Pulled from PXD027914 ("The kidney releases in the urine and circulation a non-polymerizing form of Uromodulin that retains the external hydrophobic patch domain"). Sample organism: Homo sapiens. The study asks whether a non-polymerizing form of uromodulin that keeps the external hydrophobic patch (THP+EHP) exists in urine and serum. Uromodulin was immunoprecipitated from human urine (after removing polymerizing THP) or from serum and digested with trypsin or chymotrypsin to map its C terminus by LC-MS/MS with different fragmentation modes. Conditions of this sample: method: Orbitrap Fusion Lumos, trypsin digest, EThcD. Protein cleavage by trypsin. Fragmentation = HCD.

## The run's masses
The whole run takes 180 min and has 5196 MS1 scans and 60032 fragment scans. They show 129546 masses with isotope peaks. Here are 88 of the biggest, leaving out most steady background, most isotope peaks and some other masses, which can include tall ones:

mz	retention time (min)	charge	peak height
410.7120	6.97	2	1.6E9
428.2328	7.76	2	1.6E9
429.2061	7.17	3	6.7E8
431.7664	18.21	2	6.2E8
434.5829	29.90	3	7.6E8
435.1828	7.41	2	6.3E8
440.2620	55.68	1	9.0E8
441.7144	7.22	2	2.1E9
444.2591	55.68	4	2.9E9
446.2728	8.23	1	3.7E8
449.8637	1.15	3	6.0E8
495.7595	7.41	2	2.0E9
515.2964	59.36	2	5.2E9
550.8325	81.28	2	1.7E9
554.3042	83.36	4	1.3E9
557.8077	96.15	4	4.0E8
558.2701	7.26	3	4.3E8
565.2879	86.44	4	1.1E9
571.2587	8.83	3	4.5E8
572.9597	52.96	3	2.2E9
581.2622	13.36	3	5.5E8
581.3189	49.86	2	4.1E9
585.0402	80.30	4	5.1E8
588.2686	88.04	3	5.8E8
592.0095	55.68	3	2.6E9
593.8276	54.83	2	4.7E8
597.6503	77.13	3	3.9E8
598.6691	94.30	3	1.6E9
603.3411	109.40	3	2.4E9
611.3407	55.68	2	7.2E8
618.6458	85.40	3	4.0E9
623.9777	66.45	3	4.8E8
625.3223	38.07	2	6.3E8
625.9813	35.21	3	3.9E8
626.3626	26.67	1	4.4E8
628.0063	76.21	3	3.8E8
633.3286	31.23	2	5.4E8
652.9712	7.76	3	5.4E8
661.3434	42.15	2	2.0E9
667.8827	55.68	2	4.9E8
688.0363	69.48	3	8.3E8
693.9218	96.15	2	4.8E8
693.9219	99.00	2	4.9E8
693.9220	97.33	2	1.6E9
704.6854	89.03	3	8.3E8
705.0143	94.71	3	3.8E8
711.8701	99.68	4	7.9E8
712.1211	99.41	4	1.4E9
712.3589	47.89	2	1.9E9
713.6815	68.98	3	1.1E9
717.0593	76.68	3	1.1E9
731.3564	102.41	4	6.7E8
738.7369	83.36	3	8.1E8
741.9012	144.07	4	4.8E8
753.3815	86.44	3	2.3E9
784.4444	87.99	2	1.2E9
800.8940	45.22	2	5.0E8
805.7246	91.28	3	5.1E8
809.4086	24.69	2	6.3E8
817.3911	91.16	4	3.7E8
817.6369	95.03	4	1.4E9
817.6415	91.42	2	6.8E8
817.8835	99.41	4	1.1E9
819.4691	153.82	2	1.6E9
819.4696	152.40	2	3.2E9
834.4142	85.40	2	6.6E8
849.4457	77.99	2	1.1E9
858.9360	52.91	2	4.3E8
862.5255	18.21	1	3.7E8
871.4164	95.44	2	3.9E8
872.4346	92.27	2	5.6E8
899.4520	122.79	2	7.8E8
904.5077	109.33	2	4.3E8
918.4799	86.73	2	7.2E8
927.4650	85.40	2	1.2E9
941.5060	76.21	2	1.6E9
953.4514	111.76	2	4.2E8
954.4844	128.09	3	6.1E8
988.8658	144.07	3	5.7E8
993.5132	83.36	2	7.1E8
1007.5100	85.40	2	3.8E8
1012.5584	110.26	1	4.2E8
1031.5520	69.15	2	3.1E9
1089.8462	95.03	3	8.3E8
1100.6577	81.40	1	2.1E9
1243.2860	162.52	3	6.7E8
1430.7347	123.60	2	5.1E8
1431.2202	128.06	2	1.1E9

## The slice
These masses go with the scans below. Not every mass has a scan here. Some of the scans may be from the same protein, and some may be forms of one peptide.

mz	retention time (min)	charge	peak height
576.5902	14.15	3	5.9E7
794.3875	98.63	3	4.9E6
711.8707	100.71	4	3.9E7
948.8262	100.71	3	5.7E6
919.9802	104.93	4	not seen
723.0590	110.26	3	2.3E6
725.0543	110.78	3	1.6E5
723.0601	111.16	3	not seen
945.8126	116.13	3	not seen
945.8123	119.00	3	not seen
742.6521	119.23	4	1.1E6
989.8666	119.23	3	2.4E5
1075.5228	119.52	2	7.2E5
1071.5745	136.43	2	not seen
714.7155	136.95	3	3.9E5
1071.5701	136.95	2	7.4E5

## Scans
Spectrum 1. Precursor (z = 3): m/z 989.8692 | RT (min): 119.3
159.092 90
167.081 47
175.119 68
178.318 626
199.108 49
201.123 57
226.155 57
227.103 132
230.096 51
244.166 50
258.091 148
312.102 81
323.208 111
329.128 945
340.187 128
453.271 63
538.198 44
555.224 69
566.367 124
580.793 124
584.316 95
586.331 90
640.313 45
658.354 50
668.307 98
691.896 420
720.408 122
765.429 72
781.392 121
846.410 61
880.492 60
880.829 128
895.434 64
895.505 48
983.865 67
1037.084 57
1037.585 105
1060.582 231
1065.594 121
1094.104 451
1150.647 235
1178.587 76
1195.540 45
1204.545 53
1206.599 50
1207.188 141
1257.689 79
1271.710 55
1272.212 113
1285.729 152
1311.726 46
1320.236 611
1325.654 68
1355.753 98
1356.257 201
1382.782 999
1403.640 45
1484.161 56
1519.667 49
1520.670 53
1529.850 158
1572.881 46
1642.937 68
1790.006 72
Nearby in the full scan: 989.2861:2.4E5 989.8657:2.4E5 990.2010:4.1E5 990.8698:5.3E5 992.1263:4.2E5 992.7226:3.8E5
Ions assigned: 175.119 (y1 +R); 720.408 (y6); 1060.582 (y9 +PKD); 1285.729 (y11 +PK); 1382.782 (y12 +P); 691.896 (y12^2); 1529.850 (y13 +F); 765.429 (y13^2); 1642.937 (y14 +L); 1790.006 (y15 +F); 895.505 (y15^2); 1037.084 (y18^2 +PSV); 1065.594 (y19^2 +G); 1094.104 (y20^2 +G); 1150.647 (y21^2 +L); 1207.188 (y22^2 +L); 1271.710 (y23^2 +E); 1320.236 (y24^2 +P); 880.492 (y24^3); 1355.753 (y25^2 +A); 258.091 (b2 +C[Carbamidomethyl]P); 329.128 (b3 +A); 555.224 (b5 +PE); 668.307 (b6 +L); 781.392 (b7 +L); 895.434 (b9 +GG); 1178.587 (b12 +PSV); 1325.654 (b13 +F); 586.331 (y10-NH3^2); 1311.726 (y24-NH3^2); 230.096 (a2); 640.313 (a6); 983.865 (prec-H2O^3); 199.108 (int PE-CO); 201.123 (int IS); 226.155 (int PK); 227.103 (int PE); 323.208 (int PPK); 340.187 (int PEL); 453.271 (int PELL); 880.829 (y24^3+i); 1037.585 (y18^2+i); 1272.212 (y23^2+i); 1356.257 (y25^2+i)
Interpretation: C[Carbamidomethyl]PAPELLGGPSVFLFPPKPKDTLMISR, high, 99%

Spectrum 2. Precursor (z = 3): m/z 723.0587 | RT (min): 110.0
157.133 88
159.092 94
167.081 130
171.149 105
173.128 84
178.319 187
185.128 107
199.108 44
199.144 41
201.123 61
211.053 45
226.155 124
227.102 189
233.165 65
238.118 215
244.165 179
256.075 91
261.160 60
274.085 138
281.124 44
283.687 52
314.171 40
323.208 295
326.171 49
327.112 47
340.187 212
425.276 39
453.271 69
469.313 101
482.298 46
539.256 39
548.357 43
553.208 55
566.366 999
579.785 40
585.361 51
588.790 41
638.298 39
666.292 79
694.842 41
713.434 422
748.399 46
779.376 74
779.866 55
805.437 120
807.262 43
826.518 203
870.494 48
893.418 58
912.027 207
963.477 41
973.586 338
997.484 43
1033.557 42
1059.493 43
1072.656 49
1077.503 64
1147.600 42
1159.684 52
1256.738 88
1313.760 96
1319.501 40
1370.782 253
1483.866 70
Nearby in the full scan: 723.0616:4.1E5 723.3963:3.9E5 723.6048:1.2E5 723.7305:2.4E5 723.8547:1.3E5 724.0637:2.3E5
Ions assigned: 244.165 (y2 +PK); 469.313 (y4 +PK); 566.366 (y5 +P); 283.687 (y5^2); 713.434 (y6 +F); 826.518 (y7 +L); 973.586 (y8 +F); 1072.656 (y9 +V); 1159.684 (y10 +S); 1256.738 (y11 +P); 1313.760 (y12 +G); 1370.782 (y13 +G); 1483.866 (y14 +L); 912.027 (y17^2 +PEL); 274.085 (b2 +C[Carbamidomethyl]P[Oxidation]); 226.155 (y2-H2O); 256.075 (b2-H2O); 327.112 (b3-H2O); 553.208 (b5-H2O); 666.292 (b6-H2O); 779.376 (b7-H2O); 893.418 (b9-H2O); 1077.503 (b11-H2O); 199.108 (int PE-CO); 227.102 (int PE); 233.165 (int FL-CO); 261.160 (int FL); 323.208 (int PPK); 340.187 (int PEL); 453.271 (int PELL)
Interpretation: C[Carbamidomethyl]P[Oxidation]APELLGGPSVFLFPPKPK, fairly high, 90%

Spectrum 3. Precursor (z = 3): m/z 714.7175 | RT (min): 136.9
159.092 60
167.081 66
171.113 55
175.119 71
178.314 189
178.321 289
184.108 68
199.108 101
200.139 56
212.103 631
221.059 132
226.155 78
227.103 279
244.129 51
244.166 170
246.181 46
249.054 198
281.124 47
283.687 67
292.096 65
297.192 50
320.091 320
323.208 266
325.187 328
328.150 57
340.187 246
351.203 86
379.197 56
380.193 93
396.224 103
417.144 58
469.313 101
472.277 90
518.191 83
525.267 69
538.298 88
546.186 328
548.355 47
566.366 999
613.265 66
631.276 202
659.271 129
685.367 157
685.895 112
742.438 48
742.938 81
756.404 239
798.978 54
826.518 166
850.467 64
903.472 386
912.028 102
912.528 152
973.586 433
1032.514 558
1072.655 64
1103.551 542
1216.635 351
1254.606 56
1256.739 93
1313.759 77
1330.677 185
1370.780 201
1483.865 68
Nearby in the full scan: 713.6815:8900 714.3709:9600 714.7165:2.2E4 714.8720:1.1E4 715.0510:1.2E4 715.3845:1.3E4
Against scan 2, this peptide measures about 25.02 Da lighter. The peaks in common include that scan's y7, y8, y9, y11, y12, y13, y14 and y17^2. Moved by the same mass: scan 2's b2 to 249.054.
Ions assigned: 244.166 (y2 +PK); 469.313 (y4 +PK); 566.366 (y5 +P); 283.687 (y5^2); 826.518 (y7 +LF); 973.586 (y8 +F); 1072.655 (y9 +V); 1256.739 (y11 +PS); 1313.759 (y12 +G); 1370.780 (y13 +G); 685.895 (y13^2); 1483.865 (y14 +L); 742.438 (y14^2); 798.978 (y15^2 +L); 912.028 (y17^2 +PE); 249.054 (b2 +C[Trioxidation]P); 320.091 (b3 +A); 417.144 (b4 +P); 546.186 (b5 +E); 659.271 (b6 +L); 226.155 (y2-H2O); 221.059 (a2); 292.096 (a3); 518.191 (a5); 631.276 (a6); 212.103 (int GGP); 323.208 (int PPK); 325.187 (int LGGP); 340.187 (int PEL); 742.938 (y14^2+i); 912.528 (y17^2+i)
Interpretation: C[Trioxidation]PAPELLGGPSVFLFPPKPK, fairly high, 85%

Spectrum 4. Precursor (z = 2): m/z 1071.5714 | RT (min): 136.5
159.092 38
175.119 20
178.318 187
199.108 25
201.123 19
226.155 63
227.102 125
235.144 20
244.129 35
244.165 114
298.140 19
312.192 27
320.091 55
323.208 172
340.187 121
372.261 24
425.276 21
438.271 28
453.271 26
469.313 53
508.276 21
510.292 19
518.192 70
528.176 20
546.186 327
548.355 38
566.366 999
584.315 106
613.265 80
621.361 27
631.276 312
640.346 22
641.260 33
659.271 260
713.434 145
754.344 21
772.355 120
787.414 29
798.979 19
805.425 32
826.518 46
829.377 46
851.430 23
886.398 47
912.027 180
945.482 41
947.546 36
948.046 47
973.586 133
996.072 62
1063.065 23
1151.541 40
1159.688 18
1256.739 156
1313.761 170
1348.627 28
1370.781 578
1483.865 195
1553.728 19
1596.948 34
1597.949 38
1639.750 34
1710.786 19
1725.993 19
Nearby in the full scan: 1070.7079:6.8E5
The same neutral mass as scan 3, in a different charge state and at about the same time. The peaks in common include that scan's y7, y8, y11, y12, y13, y14, y15^2 and y17^2.
Ions assigned: 244.165 (y2 +PK); 372.261 (y3 +K); 469.313 (y4 +P); 566.366 (y5 +P); 713.434 (y6 +F); 826.518 (y7 +L); 973.586 (y8 +F); 1159.688 (y10 +SV); 1256.739 (y11 +P); 1313.761 (y12 +G); 1370.781 (y13 +G); 1483.865 (y14 +L); 1596.948 (y15 +L); 798.979 (y15^2); 1725.993 (y16 +E); 912.027 (y17^2 +P); 947.546 (y18^2 +A); 996.072 (y19^2 +P); 320.091 (b3 +C[Trioxidation]PA); 546.186 (b5 +PE); 659.271 (b6 +L); 772.355 (b7 +L); 829.377 (b8 +G); 886.398 (b9 +G); 226.155 (y2-H2O); 528.176 (b5-H2O); 641.260 (b6-H2O); 754.344 (b7-H2O); 1151.541 (b12-H2O); 518.192 (a5); 631.276 (a6); 1063.065 (prec-NH3^2); 199.108 (int PE-CO); 227.102 (int PE); 298.140 (int APE); 323.208 (int PPK); 340.187 (int PEL); 453.271 (int PELL); 508.276 (int PAPEL); 510.292 (int PELLG); 621.361 (int PAPELL); 948.046 (y18^2+i); 1597.949 (y15+i)
Interpretation: C[Trioxidation]PAPELLGGPSVFLFPPKPK, fairly high, 90%

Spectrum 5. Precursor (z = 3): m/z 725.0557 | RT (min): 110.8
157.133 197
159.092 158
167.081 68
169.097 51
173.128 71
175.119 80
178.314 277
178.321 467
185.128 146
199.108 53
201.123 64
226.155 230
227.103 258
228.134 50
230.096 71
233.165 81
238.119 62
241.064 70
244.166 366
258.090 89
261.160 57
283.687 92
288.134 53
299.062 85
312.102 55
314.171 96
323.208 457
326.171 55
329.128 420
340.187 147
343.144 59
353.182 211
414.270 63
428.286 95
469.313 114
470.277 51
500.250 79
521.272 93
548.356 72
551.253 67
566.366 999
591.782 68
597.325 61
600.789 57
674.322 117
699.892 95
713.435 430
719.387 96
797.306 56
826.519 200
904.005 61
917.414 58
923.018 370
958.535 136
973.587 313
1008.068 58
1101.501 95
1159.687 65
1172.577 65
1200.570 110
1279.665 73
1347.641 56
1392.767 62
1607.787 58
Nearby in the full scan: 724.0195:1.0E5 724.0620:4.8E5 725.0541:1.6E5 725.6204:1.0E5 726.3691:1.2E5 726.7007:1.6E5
Against scan 2, the neutral mass is about 5.99 Da heavier. Shared peaks include that scan's y2, y4, y5, y5^2, y6, y7, y8 and y10.
Ions assigned: 244.166 (y2 +PK); 469.313 (y4 +PK); 566.366 (y5 +P); 283.687 (y5^2); 713.435 (y6 +F); 826.519 (y7 +L); 973.587 (y8 +F); 1159.687 (y10 +SV); 923.018 (y17^2); 958.535 (y18^2 +A); 258.090 (b2 +C[Carbamidomethyl]P); 329.128 (b3 +A); 917.414 (b9); 1101.501 (b11 +PS); 1200.570 (b12 +V); 1347.641 (b13 +F); 1607.787 (b15 +LF); 226.155 (y2-H2O); 230.096 (a2); 1172.577 (a12); 169.097 (int PA); 228.134 (int LGG); 233.165 (int FL-CO); 261.160 (int FL); 323.208 (int PPK); 470.277 (int FPPK)
Interpretation: C[Carbamidomethyl]PAPELLGGPSVFLFPPKPK with a sodium ion in place of a proton (+21.982 Da) (unlocalised), fairly high, 90%

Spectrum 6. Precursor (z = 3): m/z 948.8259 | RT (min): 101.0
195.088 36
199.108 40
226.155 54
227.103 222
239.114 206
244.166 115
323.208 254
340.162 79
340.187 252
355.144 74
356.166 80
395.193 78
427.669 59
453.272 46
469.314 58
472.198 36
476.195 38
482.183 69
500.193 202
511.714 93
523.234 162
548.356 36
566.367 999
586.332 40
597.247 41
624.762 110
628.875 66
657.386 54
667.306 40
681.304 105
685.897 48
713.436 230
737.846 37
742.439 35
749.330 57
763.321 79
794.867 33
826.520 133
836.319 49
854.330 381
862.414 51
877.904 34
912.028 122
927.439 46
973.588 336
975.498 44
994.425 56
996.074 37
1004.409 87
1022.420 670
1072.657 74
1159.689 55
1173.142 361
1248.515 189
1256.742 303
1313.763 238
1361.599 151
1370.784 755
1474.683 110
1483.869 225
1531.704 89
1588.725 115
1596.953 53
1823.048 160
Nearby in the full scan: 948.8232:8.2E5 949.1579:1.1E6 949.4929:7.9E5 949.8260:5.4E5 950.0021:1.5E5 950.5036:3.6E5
Relative to scan 5, this peptide measures about 671.31 Da heavier. Recurring here: that scan's y2, y4, y5, y6, y7, y8 and y10. Moved by the same mass: scan 5's b9 to 1588.725 (b15 here).
Ions assigned: 244.166 (y2 +PK); 469.314 (y4 +PK); 566.367 (y5 +P); 713.436 (y6 +F); 826.520 (y7 +L); 973.588 (y8 +F); 1072.657 (y9 +V); 1159.689 (y10 +S); 1256.742 (y11 +P); 628.875 (y11^2); 1313.763 (y12 +G); 657.386 (y12^2); 1370.784 (y13 +G); 685.897 (y13^2); 1483.869 (y14 +L); 742.439 (y14^2); 1596.953 (y15 +L); 1823.048 (y17 +PE); 912.028 (y17^2); 996.074 (y19^2 +PA); 1173.142 (y22^2 +PPC[Carbamidomethyl]); 239.114 (b2 +TH); 340.162 (b3 +T); 500.193 (b4 +C[Carbamidomethyl]); 597.247 (b5 +P); 854.330 (b7 +PC[Carbamidomethyl]); 427.669 (b7^2); 476.195 (b8^2 +P); 1022.420 (b9 +A); 511.714 (b9^2); 1248.515 (b11 +PE); 624.762 (b11^2); 1361.599 (b12 +L); 681.304 (b12^2); 1474.683 (b13 +L); 737.846 (b13^2); 1531.704 (b14 +G); 1588.725 (b15 +G); 794.867 (b15^2); 226.155 (y2-H2O); 482.183 (b4-H2O); 836.319 (b7-H2O); 1004.409 (b9-H2O); 877.904 (b17-H2O^2); 927.439 (b18-H2O^2); 472.198 (a4); 994.425 (a9); 199.108 (int PE-CO); 227.103 (int PE); 323.208 (int PPK); 340.187 (int PEL); 355.144 (int C[Carbamidomethyl]PP); 395.193 (int PAPE); 453.272 (int PELL); 523.234 (int PPC[Carbamidomethyl]PA)
Interpretation: THTC[Carbamidomethyl]PPC[Carbamidomethyl]PAPELLGGPSVFLFPPKPK, high, 99%

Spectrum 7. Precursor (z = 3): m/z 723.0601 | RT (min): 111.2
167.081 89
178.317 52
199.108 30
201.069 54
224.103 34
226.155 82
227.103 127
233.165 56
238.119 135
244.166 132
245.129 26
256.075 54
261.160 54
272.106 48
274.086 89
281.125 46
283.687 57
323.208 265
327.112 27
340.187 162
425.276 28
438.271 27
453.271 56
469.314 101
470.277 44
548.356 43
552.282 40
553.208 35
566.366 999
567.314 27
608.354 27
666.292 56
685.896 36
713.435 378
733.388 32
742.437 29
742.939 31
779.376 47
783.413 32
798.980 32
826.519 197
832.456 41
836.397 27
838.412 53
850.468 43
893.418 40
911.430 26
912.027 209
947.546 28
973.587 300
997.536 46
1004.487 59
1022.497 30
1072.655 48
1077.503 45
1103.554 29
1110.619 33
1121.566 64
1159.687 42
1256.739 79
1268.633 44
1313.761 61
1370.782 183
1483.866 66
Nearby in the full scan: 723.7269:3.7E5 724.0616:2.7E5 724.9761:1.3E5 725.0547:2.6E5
The same precursor as scan 2. The peaks in common include scan 2's y8, y9, y10, y11, y12, y13, y14 and y17^2.
Ions assigned: 244.166 (y2 +PK); 469.314 (y4 +PK); 566.366 (y5 +P); 283.687 (y5^2); 713.435 (y6 +F); 826.519 (y7 +L); 973.587 (y8 +F); 1072.655 (y9 +V); 1159.687 (y10 +S); 1256.739 (y11 +P); 1313.761 (y12 +G); 1370.782 (y13 +G); 685.896 (y13^2); 1483.866 (y14 +L); 742.437 (y14^2); 798.980 (y15^2 +L); 912.027 (y17^2 +PE); 608.354 (y17^3); 947.546 (y18^2 +A); 274.086 (b2 +C[Carbamidomethyl]P[Oxidation]); 911.430 (b9); 226.155 (y2-H2O); 256.075 (b2-H2O); 327.112 (b3-H2O); 553.208 (b5-H2O); 666.292 (b6-H2O); 779.376 (b7-H2O); 836.397 (b8-H2O); 893.418 (b9-H2O); 1077.503 (b11-H2O); 199.108 (int PE-CO); 227.103 (int PE); 233.165 (int FL-CO); 245.129 (int FP); 261.160 (int FL); 323.208 (int PPK); 340.187 (int PEL); 453.271 (int PELL); 470.277 (int FPPK); 567.314 (int PELLGG); 742.939 (y14^2+i)
Interpretation: C[Carbamidomethyl]P[Oxidation]APELLGGPSVFLFPPKPK, fairly high, 90%

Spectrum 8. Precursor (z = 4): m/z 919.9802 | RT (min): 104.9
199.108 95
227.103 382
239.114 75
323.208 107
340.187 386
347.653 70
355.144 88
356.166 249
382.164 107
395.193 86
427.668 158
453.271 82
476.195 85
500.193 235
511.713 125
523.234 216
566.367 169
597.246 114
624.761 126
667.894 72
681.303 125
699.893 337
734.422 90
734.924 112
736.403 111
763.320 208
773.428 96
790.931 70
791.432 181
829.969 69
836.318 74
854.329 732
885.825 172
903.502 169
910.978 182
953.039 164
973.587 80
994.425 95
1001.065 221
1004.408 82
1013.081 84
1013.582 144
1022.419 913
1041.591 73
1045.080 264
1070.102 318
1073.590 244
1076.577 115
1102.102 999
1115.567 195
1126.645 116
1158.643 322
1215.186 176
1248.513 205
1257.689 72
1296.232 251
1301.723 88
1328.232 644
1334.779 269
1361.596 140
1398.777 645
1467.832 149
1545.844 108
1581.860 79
Relative to scan 6, the neutral mass is about 832.44 Da heavier. Recurring here: that scan's b7^2, b8^2, b9, b9^2, b11, b11^2, b12 and b12^2. Shifted by that mass, divided by the ion's charge: scan 6's y4 to 1301.723 (y11 here), y5 to 1398.777 (y12 here), y6 to 1545.844 (y13 here), y11^2 to 1045.080 (y18^2 here), y12^2 to 1073.590 (y19^2 here).
Ions assigned: 736.403 (y6); 1076.577 (y9 +PKD); 1301.723 (y11 +PK); 1398.777 (y12 +P); 699.893 (y12^2); 1545.844 (y13 +F); 773.428 (y13^2); 829.969 (y14^2 +L); 903.502 (y15^2 +F); 953.039 (y16^2 +V); 1045.080 (y18^2 +PS); 1073.590 (y19^2 +G); 1102.102 (y20^2 +G); 1158.643 (y21^2 +L); 1215.186 (y22^2 +L); 1328.232 (y24^2 +PE); 885.825 (y24^3); 239.114 (b2 +TH); 500.193 (b4 +TC[Carbamidomethyl]); 597.246 (b5 +P); 347.653 (b6^2 +P); 854.329 (b7 +C[Carbamidomethyl]); 427.668 (b7^2); 476.195 (b8^2 +P); 1022.419 (b9 +A); 511.713 (b9^2); 1248.513 (b11 +PE); 624.761 (b11^2); 1361.596 (b12 +L); 681.303 (b12^2); 1334.779 (y12-CH4SO); 667.894 (y12-CH4SO^2); 1013.081 (y18-CH4SO^2); 1041.591 (y19-CH4SO^2); 1070.102 (y20-CH4SO^2); 1126.645 (y21-CH4SO^2); 1296.232 (y24-CH4SO^2); 836.318 (b7-H2O); 1004.408 (b9-H2O); 994.425 (a9); 199.108 (int PE-CO); 227.103 (int PE); 323.208 (int PPK); 340.187 (int PEL); 355.144 (int C[Carbamidomethyl]PP); 395.193 (int PAPE); 453.271 (int PELL); 523.234 (int PPC[Carbamidomethyl]PA); 1013.582 (y18-CH4SO^2+i)
Interpretation: THTC[Carbamidomethyl]PPC[Carbamidomethyl]PAPELLGGPSVFLFPPKPKDTLM[Oxidation]ISR, fairly high, 90%

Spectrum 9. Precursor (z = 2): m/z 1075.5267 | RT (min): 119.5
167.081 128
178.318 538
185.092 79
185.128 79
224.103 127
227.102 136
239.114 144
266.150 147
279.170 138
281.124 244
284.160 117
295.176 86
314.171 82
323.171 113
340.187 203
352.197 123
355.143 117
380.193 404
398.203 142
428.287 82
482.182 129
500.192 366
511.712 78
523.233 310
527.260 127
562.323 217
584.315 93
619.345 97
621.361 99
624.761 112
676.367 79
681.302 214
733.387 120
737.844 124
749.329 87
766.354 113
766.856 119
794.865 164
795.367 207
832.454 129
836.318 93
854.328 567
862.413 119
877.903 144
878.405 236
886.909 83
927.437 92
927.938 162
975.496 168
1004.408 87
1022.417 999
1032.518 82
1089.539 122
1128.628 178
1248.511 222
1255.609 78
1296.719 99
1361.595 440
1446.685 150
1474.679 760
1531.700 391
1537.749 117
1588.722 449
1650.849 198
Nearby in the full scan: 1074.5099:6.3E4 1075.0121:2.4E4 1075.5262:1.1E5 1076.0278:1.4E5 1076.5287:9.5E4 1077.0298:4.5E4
Relative to scan 6, this peptide measures about 694.42 Da lighter. The peaks in common include scan 6's b11^2, b12, b12^2, b13, b13^2, b14, b15 and b15^2. Shifted by that mass: that scan's y8 to 279.170 (y2 here), y11 to 562.323 (y5 here), y12 to 619.345 (y6 here), y13 to 676.367 (y7 here), y17 to 1128.628 (y11 here).
Ions assigned: 279.170 (y2 +FL); 562.323 (y5 +PSV); 619.345 (y6 +G); 676.367 (y7 +G); 1128.628 (y11); 1296.719 (y13 +PA); 1650.849 (y16 +PPC[Carbamidomethyl]); 239.114 (b2 +TH); 500.192 (b4 +TC[Carbamidomethyl]); 854.328 (b7 +PPC[Carbamidomethyl]); 1022.417 (b9 +PA); 1248.511 (b11 +PE); 624.761 (b11^2); 1361.595 (b12 +L); 681.302 (b12^2); 1474.679 (b13 +L); 737.844 (b13^2); 1531.700 (b14 +G); 766.354 (b14^2); 1588.722 (b15 +G); 794.865 (b15^2); 886.909 (b17^2 +PS); 482.182 (b4-H2O); 836.318 (b7-H2O); 1004.408 (b9-H2O); 877.903 (b17-H2O^2); 927.437 (b18-H2O^2); 1446.685 (a13); 167.081 (int PS-H2O); 185.092 (int PS); 227.102 (int PE); 266.150 (int PAP); 284.160 (int PSV); 340.187 (int PEL); 355.143 (int C[Carbamidomethyl]PP); 523.233 (int PPC[Carbamidomethyl]PA); 621.361 (int PAPELL); 766.856 (b14^2+i); 795.367 (b15^2+i); 878.405 (b17-H2O^2+i); 927.938 (b18-H2O^2+i)
Interpretation: THTC[Carbamidomethyl]PPC[Carbamidomethyl]PAPELLGGPSVFL, high, 99%

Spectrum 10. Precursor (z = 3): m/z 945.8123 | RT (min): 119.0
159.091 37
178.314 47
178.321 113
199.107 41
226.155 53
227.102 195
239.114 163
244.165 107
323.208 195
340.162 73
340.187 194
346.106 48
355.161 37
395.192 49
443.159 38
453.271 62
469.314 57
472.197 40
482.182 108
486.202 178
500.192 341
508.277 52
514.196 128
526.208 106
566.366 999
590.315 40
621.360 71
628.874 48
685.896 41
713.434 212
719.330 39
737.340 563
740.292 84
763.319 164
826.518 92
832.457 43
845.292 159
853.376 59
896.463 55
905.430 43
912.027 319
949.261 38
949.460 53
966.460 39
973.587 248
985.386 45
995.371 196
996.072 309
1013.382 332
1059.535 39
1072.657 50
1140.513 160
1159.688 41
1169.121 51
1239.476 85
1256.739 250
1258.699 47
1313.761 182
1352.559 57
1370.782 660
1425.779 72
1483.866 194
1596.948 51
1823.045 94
Relative to scan 6, the neutral mass is about 9.04 Da lighter. The peaks in common include scan 6's y12, y13, y13^2, y14, y15, y17, y17^2 and y19^2. Moved by the same mass: that scan's b7 to 845.292, b9 to 1013.382, b11 to 1239.476, b12 to 1352.559.
Ions assigned: 244.165 (y2 +PK); 469.314 (y4 +PK); 566.366 (y5 +P); 713.434 (y6 +F); 826.518 (y7 +L); 973.587 (y8 +F); 1072.657 (y9 +V); 1159.688 (y10 +S); 1256.739 (y11 +P); 628.874 (y11^2); 1313.761 (y12 +G); 1370.782 (y13 +G); 685.896 (y13^2); 1483.866 (y14 +L); 1596.948 (y15 +L); 1823.045 (y17 +PE); 912.027 (y17^2); 996.072 (y19^2 +PA); 239.114 (b2 +TH); 340.162 (b3 +T); 500.192 (b4 +C[Carbamidomethyl]); 845.292 (b7 +PPC[Trioxidation]); 1013.382 (b9 +PA); 1239.476 (b11 +PE); 1352.559 (b12 +L); 226.155 (y2-H2O); 482.182 (b4-H2O); 995.371 (b9-H2O); 472.197 (a4); 985.386 (a9); 199.107 (int PE-CO); 227.102 (int PE); 323.208 (int PPK); 340.187 (int PEL); 346.106 (int PPC[Trioxidation]); 395.192 (int PAPE); 443.159 (int PPC[Trioxidation]P); 453.271 (int PELL); 508.277 (int PAPEL); 514.196 (int PPC[Trioxidation]PA); 621.360 (int PAPELL)
Interpretation: THTC[Carbamidomethyl]PPC[Trioxidation]PAPELLGGPSVFLFPPKPK, fairly high, 85%

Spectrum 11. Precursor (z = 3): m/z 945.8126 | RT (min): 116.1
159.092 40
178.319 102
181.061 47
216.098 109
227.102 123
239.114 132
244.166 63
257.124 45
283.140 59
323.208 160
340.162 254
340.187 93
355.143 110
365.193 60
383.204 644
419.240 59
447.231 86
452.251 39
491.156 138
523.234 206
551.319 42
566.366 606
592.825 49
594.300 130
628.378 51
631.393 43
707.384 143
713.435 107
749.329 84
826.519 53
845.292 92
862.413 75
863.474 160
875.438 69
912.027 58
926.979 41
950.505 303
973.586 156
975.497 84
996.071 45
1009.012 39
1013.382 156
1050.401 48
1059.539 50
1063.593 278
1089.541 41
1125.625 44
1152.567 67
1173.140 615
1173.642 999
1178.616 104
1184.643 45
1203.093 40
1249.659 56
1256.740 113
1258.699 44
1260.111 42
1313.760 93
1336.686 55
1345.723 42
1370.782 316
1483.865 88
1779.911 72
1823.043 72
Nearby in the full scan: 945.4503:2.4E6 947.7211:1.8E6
Same precursor as scan 10, but 3 min earlier. A modification may sit on another residue here, which would move the fragments between the two sites. Recurring here: scan 10's y8, y11, y12, y13, y14, y17, y17^2 and y19^2.
Ions assigned: 244.166 (y2 +PK); 566.366 (y5 +PPK); 713.435 (y6 +F); 826.519 (y7 +L); 973.586 (y8 +F); 1256.740 (y11 +PSV); 1313.760 (y12 +G); 1370.782 (y13 +G); 1483.865 (y14 +L); 1823.043 (y17 +PEL); 912.027 (y17^2); 996.071 (y19^2 +PA); 1173.140 (y22^2 +PPC[Carbamidomethyl]); 239.114 (b2 +TH); 340.162 (b3 +T); 491.156 (b4 +C[Trioxidation]); 845.292 (b7 +PPC[Carbamidomethyl]); 1013.382 (b9 +PA); 323.208 (int PPK); 340.187 (int PEL); 355.143 (int PPC[Carbamidomethyl]); 523.234 (int PPC[Carbamidomethyl]PA); 1173.642 (y22^2+i)
Interpretation: THTC[Trioxidation]PPC[Carbamidomethyl]PAPELLGGPSVFLFPPKPK, fairly high, 90%

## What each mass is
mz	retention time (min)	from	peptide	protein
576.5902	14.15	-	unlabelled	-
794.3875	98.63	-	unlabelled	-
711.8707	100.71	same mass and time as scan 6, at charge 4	THTC[Carbamidomethyl]PPC[Carbamidomethyl]PAPELLGGPSVFLFPPKPK	Immunoglobulin gamma-1 heavy chain (P0DOX5) (or a close relative)
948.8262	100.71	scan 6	THTC[Carbamidomethyl]PPC[Carbamidomethyl]PAPELLGGPSVFLFPPKPK	Immunoglobulin gamma-1 heavy chain (P0DOX5) (or a close relative)
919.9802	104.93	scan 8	THTC[Carbamidomethyl]PPC[Carbamidomethyl]PAPELLGGPSVFLFPPKPKDTLM[Oxidation]ISR	Immunoglobulin gamma-1 heavy chain (P0DOX5) (or a close relative)
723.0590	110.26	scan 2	C[Carbamidomethyl]P[Oxidation]APELLGGPSVFLFPPKPK	Immunoglobulin gamma-1 heavy chain (P0DOX5) (or a close relative)
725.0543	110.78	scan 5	C[Carbamidomethyl]PAPELLGGPSVFLFPPKPK plus a sodium ion in place of a proton (+21.982 Da), site not determined	Immunoglobulin gamma-1 heavy chain (P0DOX5) (or a close relative)
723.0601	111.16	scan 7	C[Carbamidomethyl]P[Oxidation]APELLGGPSVFLFPPKPK	Immunoglobulin gamma-1 heavy chain (P0DOX5) (or a close relative)
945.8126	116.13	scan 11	THTC[Trioxidation]PPC[Carbamidomethyl]PAPELLGGPSVFLFPPKPK	Immunoglobulin gamma-1 heavy chain (P0DOX5) (or a close relative)
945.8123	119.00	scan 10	THTC[Carbamidomethyl]PPC[Trioxidation]PAPELLGGPSVFLFPPKPK	Immunoglobulin gamma-1 heavy chain (P0DOX5) (or a close relative)
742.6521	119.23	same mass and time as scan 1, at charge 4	C[Carbamidomethyl]PAPELLGGPSVFLFPPKPKDTLMISR	Immunoglobulin gamma-1 heavy chain (P0DOX5) (or a close relative)
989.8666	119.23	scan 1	C[Carbamidomethyl]PAPELLGGPSVFLFPPKPKDTLMISR	Immunoglobulin gamma-1 heavy chain (P0DOX5) (or a close relative)
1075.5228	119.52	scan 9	THTC[Carbamidomethyl]PPC[Carbamidomethyl]PAPELLGGPSVFL	Immunoglobulin gamma-1 heavy chain (P0DOX5) (or a close relative)
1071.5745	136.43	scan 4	C[Trioxidation]PAPELLGGPSVFLFPPKPK	Immunoglobulin gamma-1 heavy chain (P0DOX5) (or a close relative)
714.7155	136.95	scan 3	C[Trioxidation]PAPELLGGPSVFLFPPKPK	Immunoglobulin gamma-1 heavy chain (P0DOX5) (or a close relative)
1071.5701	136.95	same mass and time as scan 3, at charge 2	C[Trioxidation]PAPELLGGPSVFLFPPKPK	Immunoglobulin gamma-1 heavy chain (P0DOX5) (or a close relative)

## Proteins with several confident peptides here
- Scans 1, 2, 3, 4, 5, 6, 7, 8, 9, 10 and 11: 5 peptides of Immunoglobulin gamma-1 heavy chain (P0DOX5). These scans cover residues 225-257 of its 449 residues. Each could also come from a close relative.